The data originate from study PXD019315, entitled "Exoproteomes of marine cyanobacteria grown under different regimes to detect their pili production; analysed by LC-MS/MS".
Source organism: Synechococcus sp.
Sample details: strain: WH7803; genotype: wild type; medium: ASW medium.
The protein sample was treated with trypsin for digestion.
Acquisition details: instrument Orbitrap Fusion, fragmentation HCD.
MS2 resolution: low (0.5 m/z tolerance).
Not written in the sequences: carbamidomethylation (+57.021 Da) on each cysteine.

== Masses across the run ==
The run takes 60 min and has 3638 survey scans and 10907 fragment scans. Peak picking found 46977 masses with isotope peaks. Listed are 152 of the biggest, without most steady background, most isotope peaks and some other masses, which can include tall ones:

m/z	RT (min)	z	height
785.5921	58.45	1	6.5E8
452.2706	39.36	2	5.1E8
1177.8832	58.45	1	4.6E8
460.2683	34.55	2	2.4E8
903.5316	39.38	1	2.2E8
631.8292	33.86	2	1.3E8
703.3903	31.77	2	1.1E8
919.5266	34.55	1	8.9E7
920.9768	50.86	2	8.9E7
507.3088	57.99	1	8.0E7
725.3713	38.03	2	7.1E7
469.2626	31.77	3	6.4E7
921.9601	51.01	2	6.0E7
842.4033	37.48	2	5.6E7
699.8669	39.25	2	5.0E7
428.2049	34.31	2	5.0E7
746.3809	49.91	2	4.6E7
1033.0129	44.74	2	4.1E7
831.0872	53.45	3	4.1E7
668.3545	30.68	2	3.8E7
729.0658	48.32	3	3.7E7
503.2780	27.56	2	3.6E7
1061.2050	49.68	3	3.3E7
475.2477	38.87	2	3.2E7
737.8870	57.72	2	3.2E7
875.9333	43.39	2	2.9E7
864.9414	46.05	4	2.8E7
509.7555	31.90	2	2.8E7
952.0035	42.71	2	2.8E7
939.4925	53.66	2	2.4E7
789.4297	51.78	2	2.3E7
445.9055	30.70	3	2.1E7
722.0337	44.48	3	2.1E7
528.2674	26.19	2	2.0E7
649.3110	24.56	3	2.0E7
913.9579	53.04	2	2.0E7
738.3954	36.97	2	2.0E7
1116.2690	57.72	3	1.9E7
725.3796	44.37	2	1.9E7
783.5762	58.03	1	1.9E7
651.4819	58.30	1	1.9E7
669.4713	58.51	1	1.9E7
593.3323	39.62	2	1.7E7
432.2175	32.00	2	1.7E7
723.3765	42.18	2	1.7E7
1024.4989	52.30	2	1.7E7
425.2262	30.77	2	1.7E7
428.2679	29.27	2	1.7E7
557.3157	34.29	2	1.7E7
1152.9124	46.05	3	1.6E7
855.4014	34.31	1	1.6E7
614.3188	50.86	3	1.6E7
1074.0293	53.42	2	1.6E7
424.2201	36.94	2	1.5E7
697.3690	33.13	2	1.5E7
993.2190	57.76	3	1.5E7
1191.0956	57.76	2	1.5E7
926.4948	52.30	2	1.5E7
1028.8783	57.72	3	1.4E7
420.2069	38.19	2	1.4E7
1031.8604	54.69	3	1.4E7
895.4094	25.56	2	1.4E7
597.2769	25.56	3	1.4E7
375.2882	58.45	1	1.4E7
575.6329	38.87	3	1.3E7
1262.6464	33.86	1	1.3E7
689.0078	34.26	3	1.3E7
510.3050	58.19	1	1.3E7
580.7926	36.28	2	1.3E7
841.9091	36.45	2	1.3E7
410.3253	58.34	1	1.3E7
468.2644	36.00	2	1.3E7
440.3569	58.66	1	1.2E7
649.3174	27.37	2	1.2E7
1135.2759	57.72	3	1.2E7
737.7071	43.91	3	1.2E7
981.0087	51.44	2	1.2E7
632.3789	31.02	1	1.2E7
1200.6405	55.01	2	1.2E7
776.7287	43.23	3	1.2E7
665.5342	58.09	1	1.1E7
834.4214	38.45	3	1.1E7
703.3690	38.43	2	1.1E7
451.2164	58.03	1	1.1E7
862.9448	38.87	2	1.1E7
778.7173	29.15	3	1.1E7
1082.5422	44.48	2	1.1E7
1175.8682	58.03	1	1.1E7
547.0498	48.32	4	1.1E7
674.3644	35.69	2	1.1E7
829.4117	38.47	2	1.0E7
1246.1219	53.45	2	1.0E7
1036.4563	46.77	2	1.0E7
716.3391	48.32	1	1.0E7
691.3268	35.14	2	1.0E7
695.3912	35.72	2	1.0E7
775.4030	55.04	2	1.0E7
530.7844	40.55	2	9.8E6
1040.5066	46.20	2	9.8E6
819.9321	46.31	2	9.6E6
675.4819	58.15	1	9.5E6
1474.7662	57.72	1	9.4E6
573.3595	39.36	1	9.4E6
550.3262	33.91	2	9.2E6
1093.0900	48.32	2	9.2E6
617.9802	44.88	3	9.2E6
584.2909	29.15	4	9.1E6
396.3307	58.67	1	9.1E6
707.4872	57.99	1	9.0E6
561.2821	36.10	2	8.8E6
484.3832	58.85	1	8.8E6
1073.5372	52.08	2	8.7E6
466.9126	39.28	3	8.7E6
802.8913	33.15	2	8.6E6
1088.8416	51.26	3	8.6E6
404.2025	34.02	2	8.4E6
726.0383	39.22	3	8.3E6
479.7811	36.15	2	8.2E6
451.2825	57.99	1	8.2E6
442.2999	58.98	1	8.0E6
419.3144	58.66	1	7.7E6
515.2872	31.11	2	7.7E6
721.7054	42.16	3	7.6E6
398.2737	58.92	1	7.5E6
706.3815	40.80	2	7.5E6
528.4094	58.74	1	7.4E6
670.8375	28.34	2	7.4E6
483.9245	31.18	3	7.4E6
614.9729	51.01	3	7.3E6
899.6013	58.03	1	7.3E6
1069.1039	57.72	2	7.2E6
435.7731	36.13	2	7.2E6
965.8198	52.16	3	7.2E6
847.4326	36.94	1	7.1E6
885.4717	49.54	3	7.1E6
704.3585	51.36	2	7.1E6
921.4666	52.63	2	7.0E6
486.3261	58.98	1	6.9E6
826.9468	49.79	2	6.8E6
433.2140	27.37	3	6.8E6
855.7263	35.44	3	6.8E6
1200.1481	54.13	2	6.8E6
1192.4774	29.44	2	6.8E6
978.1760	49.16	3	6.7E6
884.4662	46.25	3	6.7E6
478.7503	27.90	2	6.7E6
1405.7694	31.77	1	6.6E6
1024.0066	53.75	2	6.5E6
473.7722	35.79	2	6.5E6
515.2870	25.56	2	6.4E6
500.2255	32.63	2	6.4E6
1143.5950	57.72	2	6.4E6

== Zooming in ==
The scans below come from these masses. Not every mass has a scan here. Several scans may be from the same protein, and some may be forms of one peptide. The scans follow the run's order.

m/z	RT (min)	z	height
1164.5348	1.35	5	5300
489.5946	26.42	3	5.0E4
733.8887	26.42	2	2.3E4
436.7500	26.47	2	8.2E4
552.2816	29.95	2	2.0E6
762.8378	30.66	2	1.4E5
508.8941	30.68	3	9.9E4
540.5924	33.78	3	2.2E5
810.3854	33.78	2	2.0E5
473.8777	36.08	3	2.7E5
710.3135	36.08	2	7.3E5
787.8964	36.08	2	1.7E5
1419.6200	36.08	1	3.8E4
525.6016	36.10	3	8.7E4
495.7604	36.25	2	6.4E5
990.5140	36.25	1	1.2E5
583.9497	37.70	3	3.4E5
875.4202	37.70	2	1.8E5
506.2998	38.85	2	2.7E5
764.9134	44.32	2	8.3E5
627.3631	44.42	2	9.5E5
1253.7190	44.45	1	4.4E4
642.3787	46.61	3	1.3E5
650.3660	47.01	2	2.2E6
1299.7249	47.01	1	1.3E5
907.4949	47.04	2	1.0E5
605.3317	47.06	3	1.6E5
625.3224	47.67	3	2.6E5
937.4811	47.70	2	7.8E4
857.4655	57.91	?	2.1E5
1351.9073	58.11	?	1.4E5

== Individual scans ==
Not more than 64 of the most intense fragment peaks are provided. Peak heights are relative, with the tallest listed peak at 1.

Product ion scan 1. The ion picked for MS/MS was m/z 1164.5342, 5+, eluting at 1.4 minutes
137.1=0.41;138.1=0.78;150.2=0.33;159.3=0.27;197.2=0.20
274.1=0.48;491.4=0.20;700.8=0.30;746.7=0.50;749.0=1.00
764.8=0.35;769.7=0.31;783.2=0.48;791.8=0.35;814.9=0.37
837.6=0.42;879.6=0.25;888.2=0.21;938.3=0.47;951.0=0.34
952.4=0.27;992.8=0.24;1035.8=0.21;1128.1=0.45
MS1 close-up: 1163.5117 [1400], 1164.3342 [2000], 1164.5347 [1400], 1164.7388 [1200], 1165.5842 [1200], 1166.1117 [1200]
Assignment: no peptide assigned

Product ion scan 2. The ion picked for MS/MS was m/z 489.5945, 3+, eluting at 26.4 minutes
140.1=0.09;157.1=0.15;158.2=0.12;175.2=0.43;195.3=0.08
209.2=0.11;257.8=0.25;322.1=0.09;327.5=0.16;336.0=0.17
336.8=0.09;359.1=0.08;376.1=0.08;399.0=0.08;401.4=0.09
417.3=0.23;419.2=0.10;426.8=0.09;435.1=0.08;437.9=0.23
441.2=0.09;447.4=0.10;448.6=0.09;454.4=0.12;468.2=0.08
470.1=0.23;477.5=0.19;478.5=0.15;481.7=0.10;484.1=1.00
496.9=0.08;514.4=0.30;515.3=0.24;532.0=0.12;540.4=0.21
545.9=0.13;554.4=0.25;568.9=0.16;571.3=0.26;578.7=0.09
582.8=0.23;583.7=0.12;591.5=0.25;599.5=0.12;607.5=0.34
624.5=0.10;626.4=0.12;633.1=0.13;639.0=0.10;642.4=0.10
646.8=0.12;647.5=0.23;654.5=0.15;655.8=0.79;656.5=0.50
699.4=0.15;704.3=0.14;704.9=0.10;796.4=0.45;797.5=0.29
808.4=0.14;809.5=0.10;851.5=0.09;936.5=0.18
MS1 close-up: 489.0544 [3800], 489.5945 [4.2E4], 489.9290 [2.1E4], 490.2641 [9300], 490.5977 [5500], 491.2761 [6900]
Assignment: RPGGFRPGAGPGGQR (0.99)
Assigned peaks: y1-H2O = 157.1, y1 = 175.2, y4++ = 209.2, y9++ = 399.0, y4 = 417.3, y5 = 514.4, b12++ = 554.4, y6 = 571.3, b13++ = 582.8, y13++ = 607.5, y7 = 642.4, y14++ = 655.8, y8 = 699.4, y9 = 796.4, y9 iso1 = 797.5

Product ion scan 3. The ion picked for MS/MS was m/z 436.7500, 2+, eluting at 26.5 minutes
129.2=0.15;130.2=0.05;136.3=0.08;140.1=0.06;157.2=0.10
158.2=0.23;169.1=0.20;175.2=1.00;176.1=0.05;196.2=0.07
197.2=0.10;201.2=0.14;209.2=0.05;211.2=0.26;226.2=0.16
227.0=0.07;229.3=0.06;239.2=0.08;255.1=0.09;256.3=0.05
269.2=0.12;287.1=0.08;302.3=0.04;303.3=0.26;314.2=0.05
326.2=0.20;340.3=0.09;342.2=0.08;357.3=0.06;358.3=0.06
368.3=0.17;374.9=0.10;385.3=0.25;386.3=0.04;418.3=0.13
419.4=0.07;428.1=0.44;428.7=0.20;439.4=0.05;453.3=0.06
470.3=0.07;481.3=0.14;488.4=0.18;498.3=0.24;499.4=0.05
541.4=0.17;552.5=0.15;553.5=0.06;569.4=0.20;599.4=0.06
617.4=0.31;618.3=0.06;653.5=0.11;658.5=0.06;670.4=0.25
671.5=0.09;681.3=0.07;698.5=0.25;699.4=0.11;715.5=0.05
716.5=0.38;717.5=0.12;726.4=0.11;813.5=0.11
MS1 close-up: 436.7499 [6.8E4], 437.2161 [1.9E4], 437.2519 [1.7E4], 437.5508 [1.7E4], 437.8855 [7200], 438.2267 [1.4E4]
Assignment: RVEIAER (0.99)
Assigned peaks: a1 = 129.2, y1-H2O = 157.2, y1-NH3 = 158.2, y1 = 175.2, b2-NH3 = 239.2, b2 = 256.3, y2-NH3 = 287.1, b3-NH3 = 368.3, b3 = 385.3, b3 iso1 = 386.3, parent-H2O++ = 428.1, y4-H2O = 470.3, b4-NH3 = 481.3, y4 = 488.4, b4 = 498.3, b4 iso1 = 499.4, a5 = 541.4, b5-NH3 = 552.5, b5-NH3 iso1 = 553.5, b5 = 569.4, y5-H2O = 599.4, y5 = 617.4, y5 iso1 = 618.3, a6 = 670.4, b6-NH3 = 681.3, b6 = 698.5, y6 = 716.5, y6 iso1 = 717.5

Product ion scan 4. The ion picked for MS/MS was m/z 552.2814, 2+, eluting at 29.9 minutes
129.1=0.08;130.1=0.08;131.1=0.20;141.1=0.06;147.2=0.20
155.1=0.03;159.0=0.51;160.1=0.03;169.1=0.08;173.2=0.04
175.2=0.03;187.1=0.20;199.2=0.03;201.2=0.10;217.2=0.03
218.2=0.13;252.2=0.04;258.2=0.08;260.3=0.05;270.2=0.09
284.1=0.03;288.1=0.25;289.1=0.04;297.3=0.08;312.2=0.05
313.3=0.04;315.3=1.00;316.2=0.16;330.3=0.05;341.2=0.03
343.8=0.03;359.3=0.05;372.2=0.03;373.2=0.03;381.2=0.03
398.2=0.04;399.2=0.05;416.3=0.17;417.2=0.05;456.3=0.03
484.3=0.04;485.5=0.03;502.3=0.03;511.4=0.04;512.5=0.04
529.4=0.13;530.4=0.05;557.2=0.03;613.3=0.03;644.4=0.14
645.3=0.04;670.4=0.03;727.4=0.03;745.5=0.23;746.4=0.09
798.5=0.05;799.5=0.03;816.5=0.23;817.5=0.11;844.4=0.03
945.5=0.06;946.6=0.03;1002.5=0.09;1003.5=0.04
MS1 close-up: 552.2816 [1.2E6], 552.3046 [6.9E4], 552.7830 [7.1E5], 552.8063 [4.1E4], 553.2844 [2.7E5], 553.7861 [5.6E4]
Assignment: no reliable match

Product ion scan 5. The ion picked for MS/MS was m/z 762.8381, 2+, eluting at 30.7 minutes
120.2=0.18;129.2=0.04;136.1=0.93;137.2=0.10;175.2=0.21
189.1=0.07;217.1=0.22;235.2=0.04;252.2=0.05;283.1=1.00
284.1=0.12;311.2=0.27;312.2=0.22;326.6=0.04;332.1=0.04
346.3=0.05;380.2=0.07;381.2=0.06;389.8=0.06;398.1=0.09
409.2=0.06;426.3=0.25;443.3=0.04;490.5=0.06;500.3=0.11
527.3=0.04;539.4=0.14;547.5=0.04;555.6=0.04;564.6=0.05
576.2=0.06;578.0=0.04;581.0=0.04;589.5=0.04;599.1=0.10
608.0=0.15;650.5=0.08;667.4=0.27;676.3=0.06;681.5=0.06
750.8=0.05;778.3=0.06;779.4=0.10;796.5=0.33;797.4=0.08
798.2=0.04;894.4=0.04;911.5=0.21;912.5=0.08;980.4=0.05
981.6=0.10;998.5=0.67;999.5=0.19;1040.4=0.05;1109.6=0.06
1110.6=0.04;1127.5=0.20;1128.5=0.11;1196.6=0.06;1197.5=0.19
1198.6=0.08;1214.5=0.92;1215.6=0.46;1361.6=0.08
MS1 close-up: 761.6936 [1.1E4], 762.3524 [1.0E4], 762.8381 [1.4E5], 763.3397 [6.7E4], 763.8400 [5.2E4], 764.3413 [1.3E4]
Assignment: YFSESDEQINHR (0.99)
Assigned peaks: F immonium = 120.2, y1 = 175.2, a2 = 283.1, b2 = 311.2, y2 = 312.2, b3-H2O = 380.2, b3 = 398.1, y3-NH3 = 409.2, y3 = 426.3, b4 = 527.3, y4 = 539.4, y10++ = 608.0, y5 = 667.4, y11++ = 681.5, y6-H2O = 778.3, y6-NH3 = 779.4, y6 = 796.5, y6 iso1 = 797.4, y7-NH3 = 894.4, y7 = 911.5, y7 iso1 = 912.5, y8-H2O = 980.4, y8 = 998.5, y8 iso1 = 999.5, y9-H2O = 1109.6, y9-H2O iso1 = 1110.6, y9 = 1127.5, y9 iso1 = 1128.5, y10-NH3 = 1197.5, y10-NH3 iso1 = 1198.6, y10 = 1214.5, y10 iso1 = 1215.6, y11 = 1361.6

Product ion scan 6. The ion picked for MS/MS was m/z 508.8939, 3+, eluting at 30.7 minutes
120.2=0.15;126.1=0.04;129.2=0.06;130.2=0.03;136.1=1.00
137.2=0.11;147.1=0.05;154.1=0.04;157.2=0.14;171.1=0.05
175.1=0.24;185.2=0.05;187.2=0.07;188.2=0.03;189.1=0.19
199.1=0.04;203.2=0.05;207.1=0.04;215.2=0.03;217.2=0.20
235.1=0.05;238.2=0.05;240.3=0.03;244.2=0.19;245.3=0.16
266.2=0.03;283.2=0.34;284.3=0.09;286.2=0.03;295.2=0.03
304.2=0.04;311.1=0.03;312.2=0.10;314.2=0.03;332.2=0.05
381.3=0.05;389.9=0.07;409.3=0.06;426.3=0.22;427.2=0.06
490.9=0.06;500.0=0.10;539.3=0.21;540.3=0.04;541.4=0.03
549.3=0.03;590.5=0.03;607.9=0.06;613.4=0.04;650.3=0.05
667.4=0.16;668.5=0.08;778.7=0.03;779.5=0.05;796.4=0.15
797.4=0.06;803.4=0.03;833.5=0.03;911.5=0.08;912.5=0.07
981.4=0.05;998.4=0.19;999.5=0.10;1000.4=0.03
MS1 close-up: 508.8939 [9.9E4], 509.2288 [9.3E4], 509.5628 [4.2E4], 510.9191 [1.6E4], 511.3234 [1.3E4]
Same neutral mass as scan 5, in a different charge state and at about the same time. Shared peaks include that scan's y1, y2, y3, y4, y5, y6, y7 and y8.
Assignment: YFSESDEQINHR (0.99)
Assigned peaks: F immonium = 120.2, Y immonium = 136.1, y1-H2O = 157.2, y1 = 175.1, a2 = 283.2, y2-NH3 = 295.2, b2 = 311.1, y2 = 312.2, y3 = 426.3, y3 iso1 = 427.2, y8++ = 500.0, y4 = 539.3, y4 iso1 = 540.3, y5-NH3 = 650.3, y5 = 667.4, y5 iso1 = 668.5, y6 = 796.4, y6 iso1 = 797.4, y7 = 911.5, y8-NH3 = 981.4, y8 = 998.4, y8 iso1 = 999.5

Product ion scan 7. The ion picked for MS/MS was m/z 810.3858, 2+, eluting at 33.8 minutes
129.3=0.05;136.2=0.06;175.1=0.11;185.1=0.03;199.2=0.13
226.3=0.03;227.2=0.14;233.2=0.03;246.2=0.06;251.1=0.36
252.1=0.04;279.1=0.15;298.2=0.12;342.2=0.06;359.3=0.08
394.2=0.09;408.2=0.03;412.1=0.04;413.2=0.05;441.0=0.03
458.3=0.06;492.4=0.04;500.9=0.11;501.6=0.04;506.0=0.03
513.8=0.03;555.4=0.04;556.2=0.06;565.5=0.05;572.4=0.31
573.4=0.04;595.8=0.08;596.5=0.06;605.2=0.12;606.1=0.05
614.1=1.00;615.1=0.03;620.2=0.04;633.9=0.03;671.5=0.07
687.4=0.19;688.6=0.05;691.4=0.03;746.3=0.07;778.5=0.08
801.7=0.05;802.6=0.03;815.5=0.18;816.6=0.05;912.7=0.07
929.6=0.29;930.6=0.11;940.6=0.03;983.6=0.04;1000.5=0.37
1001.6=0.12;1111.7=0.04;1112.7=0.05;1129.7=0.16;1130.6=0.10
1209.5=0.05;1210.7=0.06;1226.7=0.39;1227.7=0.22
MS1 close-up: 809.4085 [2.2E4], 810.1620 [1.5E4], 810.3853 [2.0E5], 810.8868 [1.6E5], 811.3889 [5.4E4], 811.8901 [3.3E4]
Assignment: DYDPEANKDNVLAR (0.99)
Assigned peaks: Y immonium = 136.2, y1 = 175.1, y2 = 246.2, a2 = 251.1, b2 = 279.1, y3-NH3 = 342.2, y3 = 359.3, b3 = 394.2, y4 = 458.3, y9++ = 500.9, y5-NH3 = 555.4, y10++ = 565.5, y5 = 572.4, y5 iso1 = 573.4, y11++ = 614.1, b5 = 620.2, y12++ = 671.5, y6 = 687.4, y6 iso1 = 688.6, b6 = 691.4, y7 = 815.5, y7 iso1 = 816.6, y8 = 929.6, y8 iso1 = 930.6, y9-NH3 = 983.6, y9 = 1000.5, y9 iso1 = 1001.6, y10-H2O = 1111.7, y10-NH3 = 1112.7, y10 = 1129.7, y10 iso1 = 1130.6, y11 = 1226.7, y11 iso1 = 1227.7

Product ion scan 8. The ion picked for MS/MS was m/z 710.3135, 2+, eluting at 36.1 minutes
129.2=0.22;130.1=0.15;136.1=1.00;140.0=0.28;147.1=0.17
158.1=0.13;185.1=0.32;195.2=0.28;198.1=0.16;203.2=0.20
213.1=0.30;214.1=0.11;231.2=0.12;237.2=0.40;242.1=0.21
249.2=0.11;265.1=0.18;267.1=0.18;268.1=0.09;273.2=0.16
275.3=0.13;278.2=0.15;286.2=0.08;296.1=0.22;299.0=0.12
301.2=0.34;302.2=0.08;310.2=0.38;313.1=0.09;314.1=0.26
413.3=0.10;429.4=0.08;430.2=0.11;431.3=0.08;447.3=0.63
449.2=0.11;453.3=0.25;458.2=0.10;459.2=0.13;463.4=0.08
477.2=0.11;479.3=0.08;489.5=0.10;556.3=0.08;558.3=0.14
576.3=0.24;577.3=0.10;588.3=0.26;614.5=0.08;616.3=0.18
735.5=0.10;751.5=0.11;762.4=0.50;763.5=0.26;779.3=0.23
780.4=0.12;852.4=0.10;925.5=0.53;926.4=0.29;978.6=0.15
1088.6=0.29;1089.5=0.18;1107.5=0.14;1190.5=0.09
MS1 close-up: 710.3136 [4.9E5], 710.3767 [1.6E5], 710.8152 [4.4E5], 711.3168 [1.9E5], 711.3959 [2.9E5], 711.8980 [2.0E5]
Assignment: ETTYYWEHYK (0.99)
Assigned peaks: y1-H2O = 129.2, Y immonium = 136.1, y1 = 147.1, a2 = 203.2, b2-H2O = 213.1, b2 = 231.2, y2 = 310.2, b3-H2O = 314.1, y3-H2O = 429.4, y3-NH3 = 430.2, y3 = 447.3, y6++ = 463.4, b4-H2O = 477.2, y4 = 576.3, y4 iso1 = 577.3, y5 = 762.4, y5 iso1 = 763.5, y6 = 925.5, y6 iso1 = 926.4, y7 = 1088.6, y7 iso1 = 1089.5

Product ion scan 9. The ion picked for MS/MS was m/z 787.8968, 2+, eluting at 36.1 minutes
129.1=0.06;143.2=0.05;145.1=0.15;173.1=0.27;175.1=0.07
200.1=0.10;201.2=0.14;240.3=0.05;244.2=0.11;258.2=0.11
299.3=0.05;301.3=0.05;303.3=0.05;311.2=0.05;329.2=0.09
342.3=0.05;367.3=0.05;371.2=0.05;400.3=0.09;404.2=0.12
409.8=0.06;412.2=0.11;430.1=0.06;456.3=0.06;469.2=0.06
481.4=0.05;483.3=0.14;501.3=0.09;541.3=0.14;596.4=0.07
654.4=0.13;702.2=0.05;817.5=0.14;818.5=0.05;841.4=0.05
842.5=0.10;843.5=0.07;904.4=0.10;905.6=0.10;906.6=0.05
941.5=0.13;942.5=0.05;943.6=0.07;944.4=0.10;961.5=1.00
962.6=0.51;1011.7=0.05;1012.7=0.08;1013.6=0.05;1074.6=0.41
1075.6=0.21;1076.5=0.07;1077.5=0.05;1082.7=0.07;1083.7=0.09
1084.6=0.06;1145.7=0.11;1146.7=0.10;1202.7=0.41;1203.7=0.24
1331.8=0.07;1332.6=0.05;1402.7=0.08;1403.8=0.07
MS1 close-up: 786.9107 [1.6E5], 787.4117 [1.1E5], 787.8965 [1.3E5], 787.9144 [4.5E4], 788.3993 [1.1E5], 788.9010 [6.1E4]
Assignment: TAAEGAIGSYIHTGAR (0.99)
Assigned peaks: a2 = 145.1, b2 = 173.1, y1 = 175.1, b3 = 244.2, y3 = 303.3, y4 = 404.2, b5-H2O = 412.2, b5 = 430.1, y9++ = 481.4, b6-H2O = 483.3, b6 = 501.3, y5 = 541.3, b7-H2O = 596.4, y6 = 654.4, y7 = 817.5, y7 iso1 = 818.5, y8 = 904.4, y9-H2O = 943.6, y9-NH3 = 944.4, y9 = 961.5, y9 iso1 = 962.6, y10 = 1074.6, y10 iso1 = 1075.6, y11 = 1145.7, y11 iso1 = 1146.7, y12 = 1202.7, y12 iso1 = 1203.7, y13 = 1331.8, y13 iso1 = 1332.6, y14 = 1402.7, y14 iso1 = 1403.8

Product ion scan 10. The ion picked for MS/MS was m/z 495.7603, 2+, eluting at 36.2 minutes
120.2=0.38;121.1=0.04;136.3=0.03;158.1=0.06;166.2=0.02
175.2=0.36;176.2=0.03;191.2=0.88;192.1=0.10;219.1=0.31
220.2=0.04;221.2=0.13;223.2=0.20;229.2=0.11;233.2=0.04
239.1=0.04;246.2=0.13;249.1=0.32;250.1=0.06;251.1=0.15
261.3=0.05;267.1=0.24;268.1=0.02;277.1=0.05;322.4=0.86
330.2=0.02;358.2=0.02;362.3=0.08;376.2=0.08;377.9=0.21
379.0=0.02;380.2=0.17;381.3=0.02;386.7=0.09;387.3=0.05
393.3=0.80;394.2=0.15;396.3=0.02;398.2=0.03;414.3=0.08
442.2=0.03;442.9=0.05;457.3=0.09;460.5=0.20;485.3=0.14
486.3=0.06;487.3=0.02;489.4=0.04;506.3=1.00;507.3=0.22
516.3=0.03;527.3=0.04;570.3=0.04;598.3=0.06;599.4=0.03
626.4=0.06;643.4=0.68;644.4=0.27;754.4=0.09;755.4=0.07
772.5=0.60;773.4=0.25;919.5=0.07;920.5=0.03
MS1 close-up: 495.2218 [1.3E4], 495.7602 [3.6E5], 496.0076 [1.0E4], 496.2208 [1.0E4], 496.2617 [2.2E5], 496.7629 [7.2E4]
Assignment: AFEHIFAR (0.99)
Assigned peaks: F immonium = 120.2, y1-NH3 = 158.1, y1 = 175.2, a2 = 191.2, b2 = 219.1, y2-NH3 = 229.2, y2 = 246.2, y5++ = 322.4, b3-H2O = 330.2, y3-NH3 = 376.2, y6-H2O++ = 377.9, y6++ = 386.7, y3 = 393.3, y3 iso1 = 394.2, a4 = 457.3, y7++ = 460.5, b4 = 485.3, b4 iso1 = 486.3, y4-NH3 = 489.4, y4 = 506.3, y4 iso1 = 507.3, a5 = 570.3, b5 = 598.3, b5 iso1 = 599.4, y5-NH3 = 626.4, y5 = 643.4, y5 iso1 = 644.4, y6-H2O = 754.4, y6 = 772.5, y6 iso1 = 773.4, y7 = 919.5, y7 iso1 = 920.5

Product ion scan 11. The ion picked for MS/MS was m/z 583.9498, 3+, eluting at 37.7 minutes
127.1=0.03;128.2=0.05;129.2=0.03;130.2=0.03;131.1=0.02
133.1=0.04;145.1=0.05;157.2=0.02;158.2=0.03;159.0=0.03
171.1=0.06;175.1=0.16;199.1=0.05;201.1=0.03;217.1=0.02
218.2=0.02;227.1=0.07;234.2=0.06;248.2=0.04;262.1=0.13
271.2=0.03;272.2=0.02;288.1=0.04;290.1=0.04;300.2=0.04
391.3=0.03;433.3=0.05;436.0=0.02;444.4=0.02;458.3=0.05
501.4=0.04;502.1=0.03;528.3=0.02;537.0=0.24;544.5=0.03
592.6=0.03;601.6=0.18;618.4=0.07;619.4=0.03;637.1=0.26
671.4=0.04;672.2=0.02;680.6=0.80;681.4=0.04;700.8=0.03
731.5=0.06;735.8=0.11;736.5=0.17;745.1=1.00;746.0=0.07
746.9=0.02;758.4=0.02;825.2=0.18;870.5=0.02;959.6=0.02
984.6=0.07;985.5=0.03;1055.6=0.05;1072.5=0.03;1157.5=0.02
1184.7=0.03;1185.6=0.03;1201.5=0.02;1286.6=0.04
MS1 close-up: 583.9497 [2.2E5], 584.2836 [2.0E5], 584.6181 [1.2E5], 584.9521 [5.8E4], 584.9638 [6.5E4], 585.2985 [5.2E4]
Assignment: TCESAEANRICGLIR (0.99)
Assigned peaks: y1-H2O = 157.2, y1-NH3 = 158.2, y1 = 175.1, a2 = 234.2, b2 = 262.1, y2-NH3 = 271.2, y2 = 288.1, b3 = 391.3, y7++ = 444.4, y4 = 458.3, y9++ = 537.0, y10++ = 601.6, y5 = 618.4, y5 iso1 = 619.4, y11++ = 637.1, y12++ = 680.6, y6 = 731.5, y13-H2O++ = 735.8, y13++ = 745.1, y14++ = 825.2, y7-NH3 = 870.5, y8-NH3 = 984.6, y8-NH3 iso1 = 985.5, y9-NH3 = 1055.6, y10-NH3 = 1184.7

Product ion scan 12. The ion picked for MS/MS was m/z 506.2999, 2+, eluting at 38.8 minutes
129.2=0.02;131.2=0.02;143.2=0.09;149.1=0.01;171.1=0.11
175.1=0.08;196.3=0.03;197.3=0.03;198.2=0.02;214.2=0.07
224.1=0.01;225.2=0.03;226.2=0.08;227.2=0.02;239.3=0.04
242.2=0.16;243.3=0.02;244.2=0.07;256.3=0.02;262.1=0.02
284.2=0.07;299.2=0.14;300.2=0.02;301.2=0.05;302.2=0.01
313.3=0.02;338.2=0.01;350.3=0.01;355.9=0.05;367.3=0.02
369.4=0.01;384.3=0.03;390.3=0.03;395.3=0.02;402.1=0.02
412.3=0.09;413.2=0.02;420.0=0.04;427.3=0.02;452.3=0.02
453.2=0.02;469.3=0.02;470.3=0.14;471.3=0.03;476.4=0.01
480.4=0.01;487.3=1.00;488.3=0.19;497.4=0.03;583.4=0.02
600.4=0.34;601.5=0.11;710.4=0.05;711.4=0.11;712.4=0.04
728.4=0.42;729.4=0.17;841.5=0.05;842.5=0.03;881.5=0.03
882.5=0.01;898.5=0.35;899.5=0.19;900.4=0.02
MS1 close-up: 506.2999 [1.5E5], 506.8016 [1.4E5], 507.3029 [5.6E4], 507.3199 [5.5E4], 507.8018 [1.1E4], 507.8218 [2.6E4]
Assignment: IGIQIPQSR (0.99)
Assigned peaks: a2 = 143.2, b2 = 171.1, y1 = 175.1, y2 = 262.1, b3 = 284.2, a4 = 384.3, y3 = 390.3, b4-NH3 = 395.3, b4 = 412.3, b4 iso1 = 413.2, y4-H2O = 469.3, y4-NH3 = 470.3, y4-NH3 iso1 = 471.3, y4 = 487.3, y4 iso1 = 488.3, y5-NH3 = 583.4, y5 = 600.4, y5 iso1 = 601.5, y6-H2O = 710.4, y6-NH3 = 711.4, y6-NH3 iso1 = 712.4, y6 = 728.4, y6 iso1 = 729.4, y7 = 841.5, y7 iso1 = 842.5, y8-NH3 = 881.5, y8-NH3 iso1 = 882.5, y8 = 898.5, y8 iso1 = 899.5

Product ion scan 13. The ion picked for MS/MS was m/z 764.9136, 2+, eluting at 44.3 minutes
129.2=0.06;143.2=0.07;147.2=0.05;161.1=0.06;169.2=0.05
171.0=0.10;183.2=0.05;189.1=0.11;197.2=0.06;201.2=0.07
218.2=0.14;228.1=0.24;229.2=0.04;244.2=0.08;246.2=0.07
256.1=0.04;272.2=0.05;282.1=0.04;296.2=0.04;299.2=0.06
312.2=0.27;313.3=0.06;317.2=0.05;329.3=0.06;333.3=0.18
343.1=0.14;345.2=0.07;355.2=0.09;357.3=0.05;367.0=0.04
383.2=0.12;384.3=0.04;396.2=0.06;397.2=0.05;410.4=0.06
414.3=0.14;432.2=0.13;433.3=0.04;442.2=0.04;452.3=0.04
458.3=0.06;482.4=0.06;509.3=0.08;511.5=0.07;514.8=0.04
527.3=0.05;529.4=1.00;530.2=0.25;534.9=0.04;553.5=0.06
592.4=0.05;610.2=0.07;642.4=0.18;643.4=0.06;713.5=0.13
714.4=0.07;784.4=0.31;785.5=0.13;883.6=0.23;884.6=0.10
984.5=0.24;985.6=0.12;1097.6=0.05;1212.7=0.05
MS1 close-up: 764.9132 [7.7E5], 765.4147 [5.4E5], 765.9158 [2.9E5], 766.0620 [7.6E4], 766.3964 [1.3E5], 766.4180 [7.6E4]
Assignment: STGADLTVAALPVDAK (0.99)
Assigned peaks: y1-H2O = 129.2, y1 = 147.2, a2 = 161.1, b2-H2O = 171.0, b2 = 189.1, y2-NH3 = 201.2, y2 = 218.2, b3-H2O = 228.1, b3 = 246.2, b4-H2O = 299.2, b4 = 317.2, y3 = 333.3, y4-H2O or b5-H2O = 414.3, b5 or y4 = 432.2, b6-H2O = 527.3, y5 = 529.4, y5 iso1 = 530.2, y6 = 642.4, y6 iso1 = 643.4, y7 = 713.5, y7 iso1 = 714.4, y8 = 784.4, y8 iso1 = 785.5, y9 = 883.6, y9 iso1 = 884.6, y10 = 984.5, y10 iso1 = 985.6, y12 = 1212.7

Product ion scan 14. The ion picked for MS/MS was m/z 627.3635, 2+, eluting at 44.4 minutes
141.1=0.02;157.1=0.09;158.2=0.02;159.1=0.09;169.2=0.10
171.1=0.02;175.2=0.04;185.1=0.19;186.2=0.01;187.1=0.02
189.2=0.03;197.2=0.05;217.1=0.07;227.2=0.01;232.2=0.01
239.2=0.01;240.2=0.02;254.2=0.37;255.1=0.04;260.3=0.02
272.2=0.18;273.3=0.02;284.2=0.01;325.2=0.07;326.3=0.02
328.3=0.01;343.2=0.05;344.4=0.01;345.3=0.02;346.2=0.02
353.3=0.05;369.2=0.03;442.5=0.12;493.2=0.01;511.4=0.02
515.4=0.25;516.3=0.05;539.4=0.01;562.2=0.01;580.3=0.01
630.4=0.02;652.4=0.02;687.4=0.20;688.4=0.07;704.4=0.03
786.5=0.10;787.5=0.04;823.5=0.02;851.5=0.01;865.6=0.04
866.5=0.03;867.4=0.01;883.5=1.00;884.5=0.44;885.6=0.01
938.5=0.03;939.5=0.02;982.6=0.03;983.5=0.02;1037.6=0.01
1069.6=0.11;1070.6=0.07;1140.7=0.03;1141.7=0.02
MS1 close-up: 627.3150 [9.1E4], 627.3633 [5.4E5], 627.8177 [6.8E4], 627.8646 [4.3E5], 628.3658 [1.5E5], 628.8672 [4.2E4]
Assignment: IASVPVGDGLLGR (0.99)
Assigned peaks: a2 or y1-H2O = 157.1, y1 = 175.2, b2 = 185.1, y2 = 232.2, b3-H2O = 254.2, b3 = 272.2, a4 = 343.2, b4-H2O = 353.3, y9++ = 442.5, y5 = 515.4, y5 iso1 = 516.3, y7 = 687.4, y7 iso1 = 688.4, y8 = 786.5, y8 iso1 = 787.5, y9-H2O = 865.6, y9 = 883.5, y9 iso1 = 884.5, y10 = 982.6, y10 iso1 = 983.5, y11 = 1069.6, y11 iso1 = 1070.6, y12 = 1140.7, y12 iso1 = 1141.7

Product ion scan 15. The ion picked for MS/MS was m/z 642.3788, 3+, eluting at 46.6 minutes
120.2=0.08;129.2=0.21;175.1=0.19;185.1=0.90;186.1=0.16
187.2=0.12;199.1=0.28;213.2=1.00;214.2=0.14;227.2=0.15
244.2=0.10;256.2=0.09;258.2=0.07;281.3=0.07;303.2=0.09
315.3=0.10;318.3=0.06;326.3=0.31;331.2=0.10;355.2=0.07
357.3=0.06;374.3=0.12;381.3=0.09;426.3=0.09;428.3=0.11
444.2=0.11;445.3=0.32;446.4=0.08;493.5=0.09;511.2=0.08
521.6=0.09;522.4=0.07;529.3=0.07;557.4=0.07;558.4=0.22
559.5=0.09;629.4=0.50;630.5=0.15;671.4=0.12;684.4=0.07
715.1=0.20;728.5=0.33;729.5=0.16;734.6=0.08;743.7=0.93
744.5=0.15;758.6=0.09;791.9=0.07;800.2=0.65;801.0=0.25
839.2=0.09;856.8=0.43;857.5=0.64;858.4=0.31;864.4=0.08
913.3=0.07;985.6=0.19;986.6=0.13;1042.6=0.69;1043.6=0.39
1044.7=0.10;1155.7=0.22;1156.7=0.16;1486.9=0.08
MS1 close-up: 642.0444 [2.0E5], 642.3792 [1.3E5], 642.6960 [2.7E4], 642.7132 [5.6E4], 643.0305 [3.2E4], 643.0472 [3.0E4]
Assignment: VLLLGSGELGKEVAIAAQR with an M+1 precursor (0.99)
Assigned peaks: y1 = 175.1, a2 = 185.1, b2 = 213.2, y2 = 303.2, y6++ = 315.3, b3 = 326.3, y3-NH3 = 357.3, y3 = 374.3, y4 = 445.3, y4 iso1 = 446.4, y9++ = 493.5, y5 = 558.4, y5 iso1 = 559.5, y6 = 629.4, y6 iso1 = 630.5, y13++ = 671.4, y14++ = 715.1, y7 = 728.5, y7 iso1 = 729.5, y15-H2O++ = 734.6, y15++ = 743.7, y16++ = 800.2, y17++ = 856.8, y8 = 857.5, y8 iso1 = 858.4, y18++ = 913.3, y9 = 985.6, y9 iso1 = 986.6, y10 = 1042.6, y10 iso1 = 1043.6, y11 = 1155.7, y11 iso1 = 1156.7

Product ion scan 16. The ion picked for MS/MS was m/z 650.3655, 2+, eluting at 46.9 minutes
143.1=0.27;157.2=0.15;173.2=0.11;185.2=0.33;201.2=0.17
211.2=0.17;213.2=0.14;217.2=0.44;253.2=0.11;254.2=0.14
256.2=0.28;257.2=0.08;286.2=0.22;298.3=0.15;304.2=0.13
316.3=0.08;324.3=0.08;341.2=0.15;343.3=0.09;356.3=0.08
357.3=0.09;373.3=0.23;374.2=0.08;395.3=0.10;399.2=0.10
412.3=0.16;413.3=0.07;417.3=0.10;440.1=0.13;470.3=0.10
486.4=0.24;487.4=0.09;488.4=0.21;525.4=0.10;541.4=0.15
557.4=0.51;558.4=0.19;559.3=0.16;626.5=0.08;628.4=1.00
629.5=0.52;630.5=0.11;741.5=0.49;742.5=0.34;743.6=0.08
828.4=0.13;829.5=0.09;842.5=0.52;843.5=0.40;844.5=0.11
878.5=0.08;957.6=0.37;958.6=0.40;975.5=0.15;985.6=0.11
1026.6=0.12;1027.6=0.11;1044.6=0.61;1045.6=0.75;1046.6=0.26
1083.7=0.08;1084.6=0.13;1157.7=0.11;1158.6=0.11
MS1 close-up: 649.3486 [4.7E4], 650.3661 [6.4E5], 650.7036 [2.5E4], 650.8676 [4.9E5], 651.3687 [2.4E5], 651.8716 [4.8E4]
Assignment: AALSDTLAALRPT (0.99)
Assigned peaks: b2 = 143.1, y2 = 217.2, b3 = 256.2, b4 = 343.3, y3 = 373.3, y3 iso1 = 374.2, y4 = 486.4, y4 iso1 = 487.4, b6-H2O = 541.4, y5 = 557.4, y5 iso1 = 558.4, y6 = 628.4, y6 iso1 = 629.5, y7 = 741.5, y8 = 842.5, y9 = 957.6, y10-H2O = 1026.6, y10 = 1044.6, b11 = 1083.7, y11 = 1157.7

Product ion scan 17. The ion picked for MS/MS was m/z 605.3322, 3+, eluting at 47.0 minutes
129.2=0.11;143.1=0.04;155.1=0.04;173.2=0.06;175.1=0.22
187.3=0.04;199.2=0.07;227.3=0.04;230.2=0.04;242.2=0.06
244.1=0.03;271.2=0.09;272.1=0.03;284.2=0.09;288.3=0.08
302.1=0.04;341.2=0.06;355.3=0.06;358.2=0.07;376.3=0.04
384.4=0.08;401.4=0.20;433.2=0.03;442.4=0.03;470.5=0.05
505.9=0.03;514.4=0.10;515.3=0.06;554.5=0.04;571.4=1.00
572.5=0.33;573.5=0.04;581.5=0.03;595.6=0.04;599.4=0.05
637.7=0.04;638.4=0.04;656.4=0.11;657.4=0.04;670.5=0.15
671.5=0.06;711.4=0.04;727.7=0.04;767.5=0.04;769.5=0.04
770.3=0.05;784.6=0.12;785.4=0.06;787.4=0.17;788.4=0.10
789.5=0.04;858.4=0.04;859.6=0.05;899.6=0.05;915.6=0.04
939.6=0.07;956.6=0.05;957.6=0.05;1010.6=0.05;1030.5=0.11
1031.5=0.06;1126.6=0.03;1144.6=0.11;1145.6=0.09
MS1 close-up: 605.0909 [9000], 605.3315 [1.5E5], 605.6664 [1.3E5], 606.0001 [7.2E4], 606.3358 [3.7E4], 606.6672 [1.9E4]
Assignment: KLLDEGMAGDNVGLLLR (0.99)
Assigned peaks: y1 = 175.1, b2 = 242.2, y2-NH3 = 271.2, y2 = 288.3, b3 = 355.3, y3 = 401.4, y4 = 514.4, y5 = 571.4, y5 iso1 = 572.5, b6-H2O = 638.4, b6 = 656.4, b6 iso1 = 657.4, y6 = 670.5, y6 iso1 = 671.5, y7-NH3 = 767.5, b7-H2O = 769.5, y7 = 784.6, b7 = 787.4, b7 iso1 = 788.4, b8 = 858.4, y8 = 899.6, b9 = 915.6, y9-NH3 = 939.6, y9 = 956.6, y10-NH3 = 1010.6, b10 = 1030.5, b10 iso1 = 1031.5, b11-H2O = 1126.6, b11 = 1144.6, b11 iso1 = 1145.6

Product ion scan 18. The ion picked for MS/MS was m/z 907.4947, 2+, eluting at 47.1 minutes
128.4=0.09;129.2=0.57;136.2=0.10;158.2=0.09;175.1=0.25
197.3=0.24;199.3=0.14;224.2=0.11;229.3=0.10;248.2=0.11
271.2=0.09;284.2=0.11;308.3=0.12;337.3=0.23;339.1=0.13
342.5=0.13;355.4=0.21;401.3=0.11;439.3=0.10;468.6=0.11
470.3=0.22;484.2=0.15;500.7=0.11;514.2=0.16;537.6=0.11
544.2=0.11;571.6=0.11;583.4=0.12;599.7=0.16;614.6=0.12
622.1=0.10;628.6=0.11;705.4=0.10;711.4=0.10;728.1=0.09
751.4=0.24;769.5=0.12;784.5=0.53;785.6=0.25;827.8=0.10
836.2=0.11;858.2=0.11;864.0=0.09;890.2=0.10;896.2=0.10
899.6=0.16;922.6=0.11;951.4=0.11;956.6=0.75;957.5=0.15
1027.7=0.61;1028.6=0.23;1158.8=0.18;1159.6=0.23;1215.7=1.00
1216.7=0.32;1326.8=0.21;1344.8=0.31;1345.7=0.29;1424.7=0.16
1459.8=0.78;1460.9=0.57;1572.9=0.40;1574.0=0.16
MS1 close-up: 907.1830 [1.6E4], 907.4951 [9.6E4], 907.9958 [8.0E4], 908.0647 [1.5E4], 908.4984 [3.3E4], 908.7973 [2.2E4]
The same neutral mass as scan 17, in a different charge state and at about the same time. Shared peaks include scan 17's b3, y1, y3, y7, y8 and y9.
Assignment: KLLDEGMAGDNVGLLLR (0.99)
Assigned peaks: y1-NH3 = 158.2, y1 = 175.1, b2-H2O = 224.2, y2-NH3 = 271.2, b3-H2O = 337.3, b3 = 355.4, y3 = 401.3, b4 = 470.3, b7-H2O = 769.5, y7 = 784.5, y7 iso1 = 785.6, y8 = 899.6, y9 = 956.6, y9 iso1 = 957.5, y10 = 1027.7, y10 iso1 = 1028.6, y11 = 1158.8, y12 = 1215.7, y12 iso1 = 1216.7, y13 = 1344.8, y13 iso1 = 1345.7, y14 = 1459.8, y14 iso1 = 1460.9, y15 = 1572.9, y15 iso1 = 1574.0

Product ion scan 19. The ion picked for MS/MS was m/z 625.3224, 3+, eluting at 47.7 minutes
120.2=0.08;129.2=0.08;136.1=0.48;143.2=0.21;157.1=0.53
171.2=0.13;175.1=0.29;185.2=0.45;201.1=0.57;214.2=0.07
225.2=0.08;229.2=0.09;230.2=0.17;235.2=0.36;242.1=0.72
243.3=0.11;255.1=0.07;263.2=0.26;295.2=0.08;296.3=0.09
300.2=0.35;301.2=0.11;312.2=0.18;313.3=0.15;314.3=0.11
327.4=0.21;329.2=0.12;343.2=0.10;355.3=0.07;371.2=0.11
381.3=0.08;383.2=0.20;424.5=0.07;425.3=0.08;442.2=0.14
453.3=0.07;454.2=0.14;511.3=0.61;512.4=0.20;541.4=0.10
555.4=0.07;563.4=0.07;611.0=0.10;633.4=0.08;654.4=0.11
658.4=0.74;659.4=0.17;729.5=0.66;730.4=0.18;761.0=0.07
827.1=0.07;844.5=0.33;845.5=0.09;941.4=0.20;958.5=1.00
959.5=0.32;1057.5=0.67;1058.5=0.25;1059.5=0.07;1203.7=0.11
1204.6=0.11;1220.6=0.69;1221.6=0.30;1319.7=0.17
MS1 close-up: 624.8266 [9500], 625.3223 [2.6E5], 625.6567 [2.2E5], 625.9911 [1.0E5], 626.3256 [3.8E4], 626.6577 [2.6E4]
Assignment: LAGLAEVYVNDAFGAAHR (0.99)
Assigned peaks: F immonium = 120.2, Y immonium = 136.1, a2 or y1-H2O = 157.1, y1 = 175.1, b2 = 185.2, a3 = 214.2, b3-NH3 = 225.2, b3 = 242.1, y2-NH3 = 295.2, y2 = 312.2, b4 = 355.3, y3 = 383.2, y4 = 454.2, y5 = 511.3, y5 iso1 = 512.4, b6 = 555.4, y11++ = 611.0, b7 = 654.4, y6 = 658.4, y6 iso1 = 659.4, y7 = 729.5, y7 iso1 = 730.4, y8 = 844.5, y9-NH3 = 941.4, y9 = 958.5, y9 iso1 = 959.5, y10 = 1057.5, y10 iso1 = 1058.5, y11 = 1220.6, y11 iso1 = 1221.6, y12 = 1319.7

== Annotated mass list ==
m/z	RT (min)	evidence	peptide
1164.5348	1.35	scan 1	unknown
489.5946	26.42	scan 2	RPGGFRPGAGPGGQR
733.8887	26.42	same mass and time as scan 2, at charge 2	RPGGFRPGAGPGGQR
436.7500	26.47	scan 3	RVEIAER
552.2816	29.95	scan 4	unknown
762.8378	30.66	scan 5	YFSESDEQINHR
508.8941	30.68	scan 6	YFSESDEQINHR
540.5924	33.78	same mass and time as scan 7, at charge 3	DYDPEANKDNVLAR
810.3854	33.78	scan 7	DYDPEANKDNVLAR
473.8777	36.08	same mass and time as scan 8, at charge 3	ETTYYWEHYK
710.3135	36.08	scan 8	ETTYYWEHYK
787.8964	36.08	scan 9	TAAEGAIGSYIHTGAR
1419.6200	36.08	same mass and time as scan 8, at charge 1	ETTYYWEHYK
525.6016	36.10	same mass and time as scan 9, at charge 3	TAAEGAIGSYIHTGAR
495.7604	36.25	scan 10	AFEHIFAR
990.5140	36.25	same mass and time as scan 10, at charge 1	AFEHIFAR
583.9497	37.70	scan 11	TCESAEANRICGLIR
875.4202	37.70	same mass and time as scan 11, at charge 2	TCESAEANRICGLIR
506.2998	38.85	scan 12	IGIQIPQSR
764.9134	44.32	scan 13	STGADLTVAALPVDAK
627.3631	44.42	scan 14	IASVPVGDGLLGR
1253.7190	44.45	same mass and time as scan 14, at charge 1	IASVPVGDGLLGR
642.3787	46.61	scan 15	VLLLGSGELGKEVAIAAQR with an M+1 precursor
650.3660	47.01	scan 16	AALSDTLAALRPT
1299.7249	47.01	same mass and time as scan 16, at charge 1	AALSDTLAALRPT
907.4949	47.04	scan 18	KLLDEGMAGDNVGLLLR
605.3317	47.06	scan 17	KLLDEGMAGDNVGLLLR
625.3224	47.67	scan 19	LAGLAEVYVNDAFGAAHR
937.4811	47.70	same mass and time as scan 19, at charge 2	LAGLAEVYVNDAFGAAHR
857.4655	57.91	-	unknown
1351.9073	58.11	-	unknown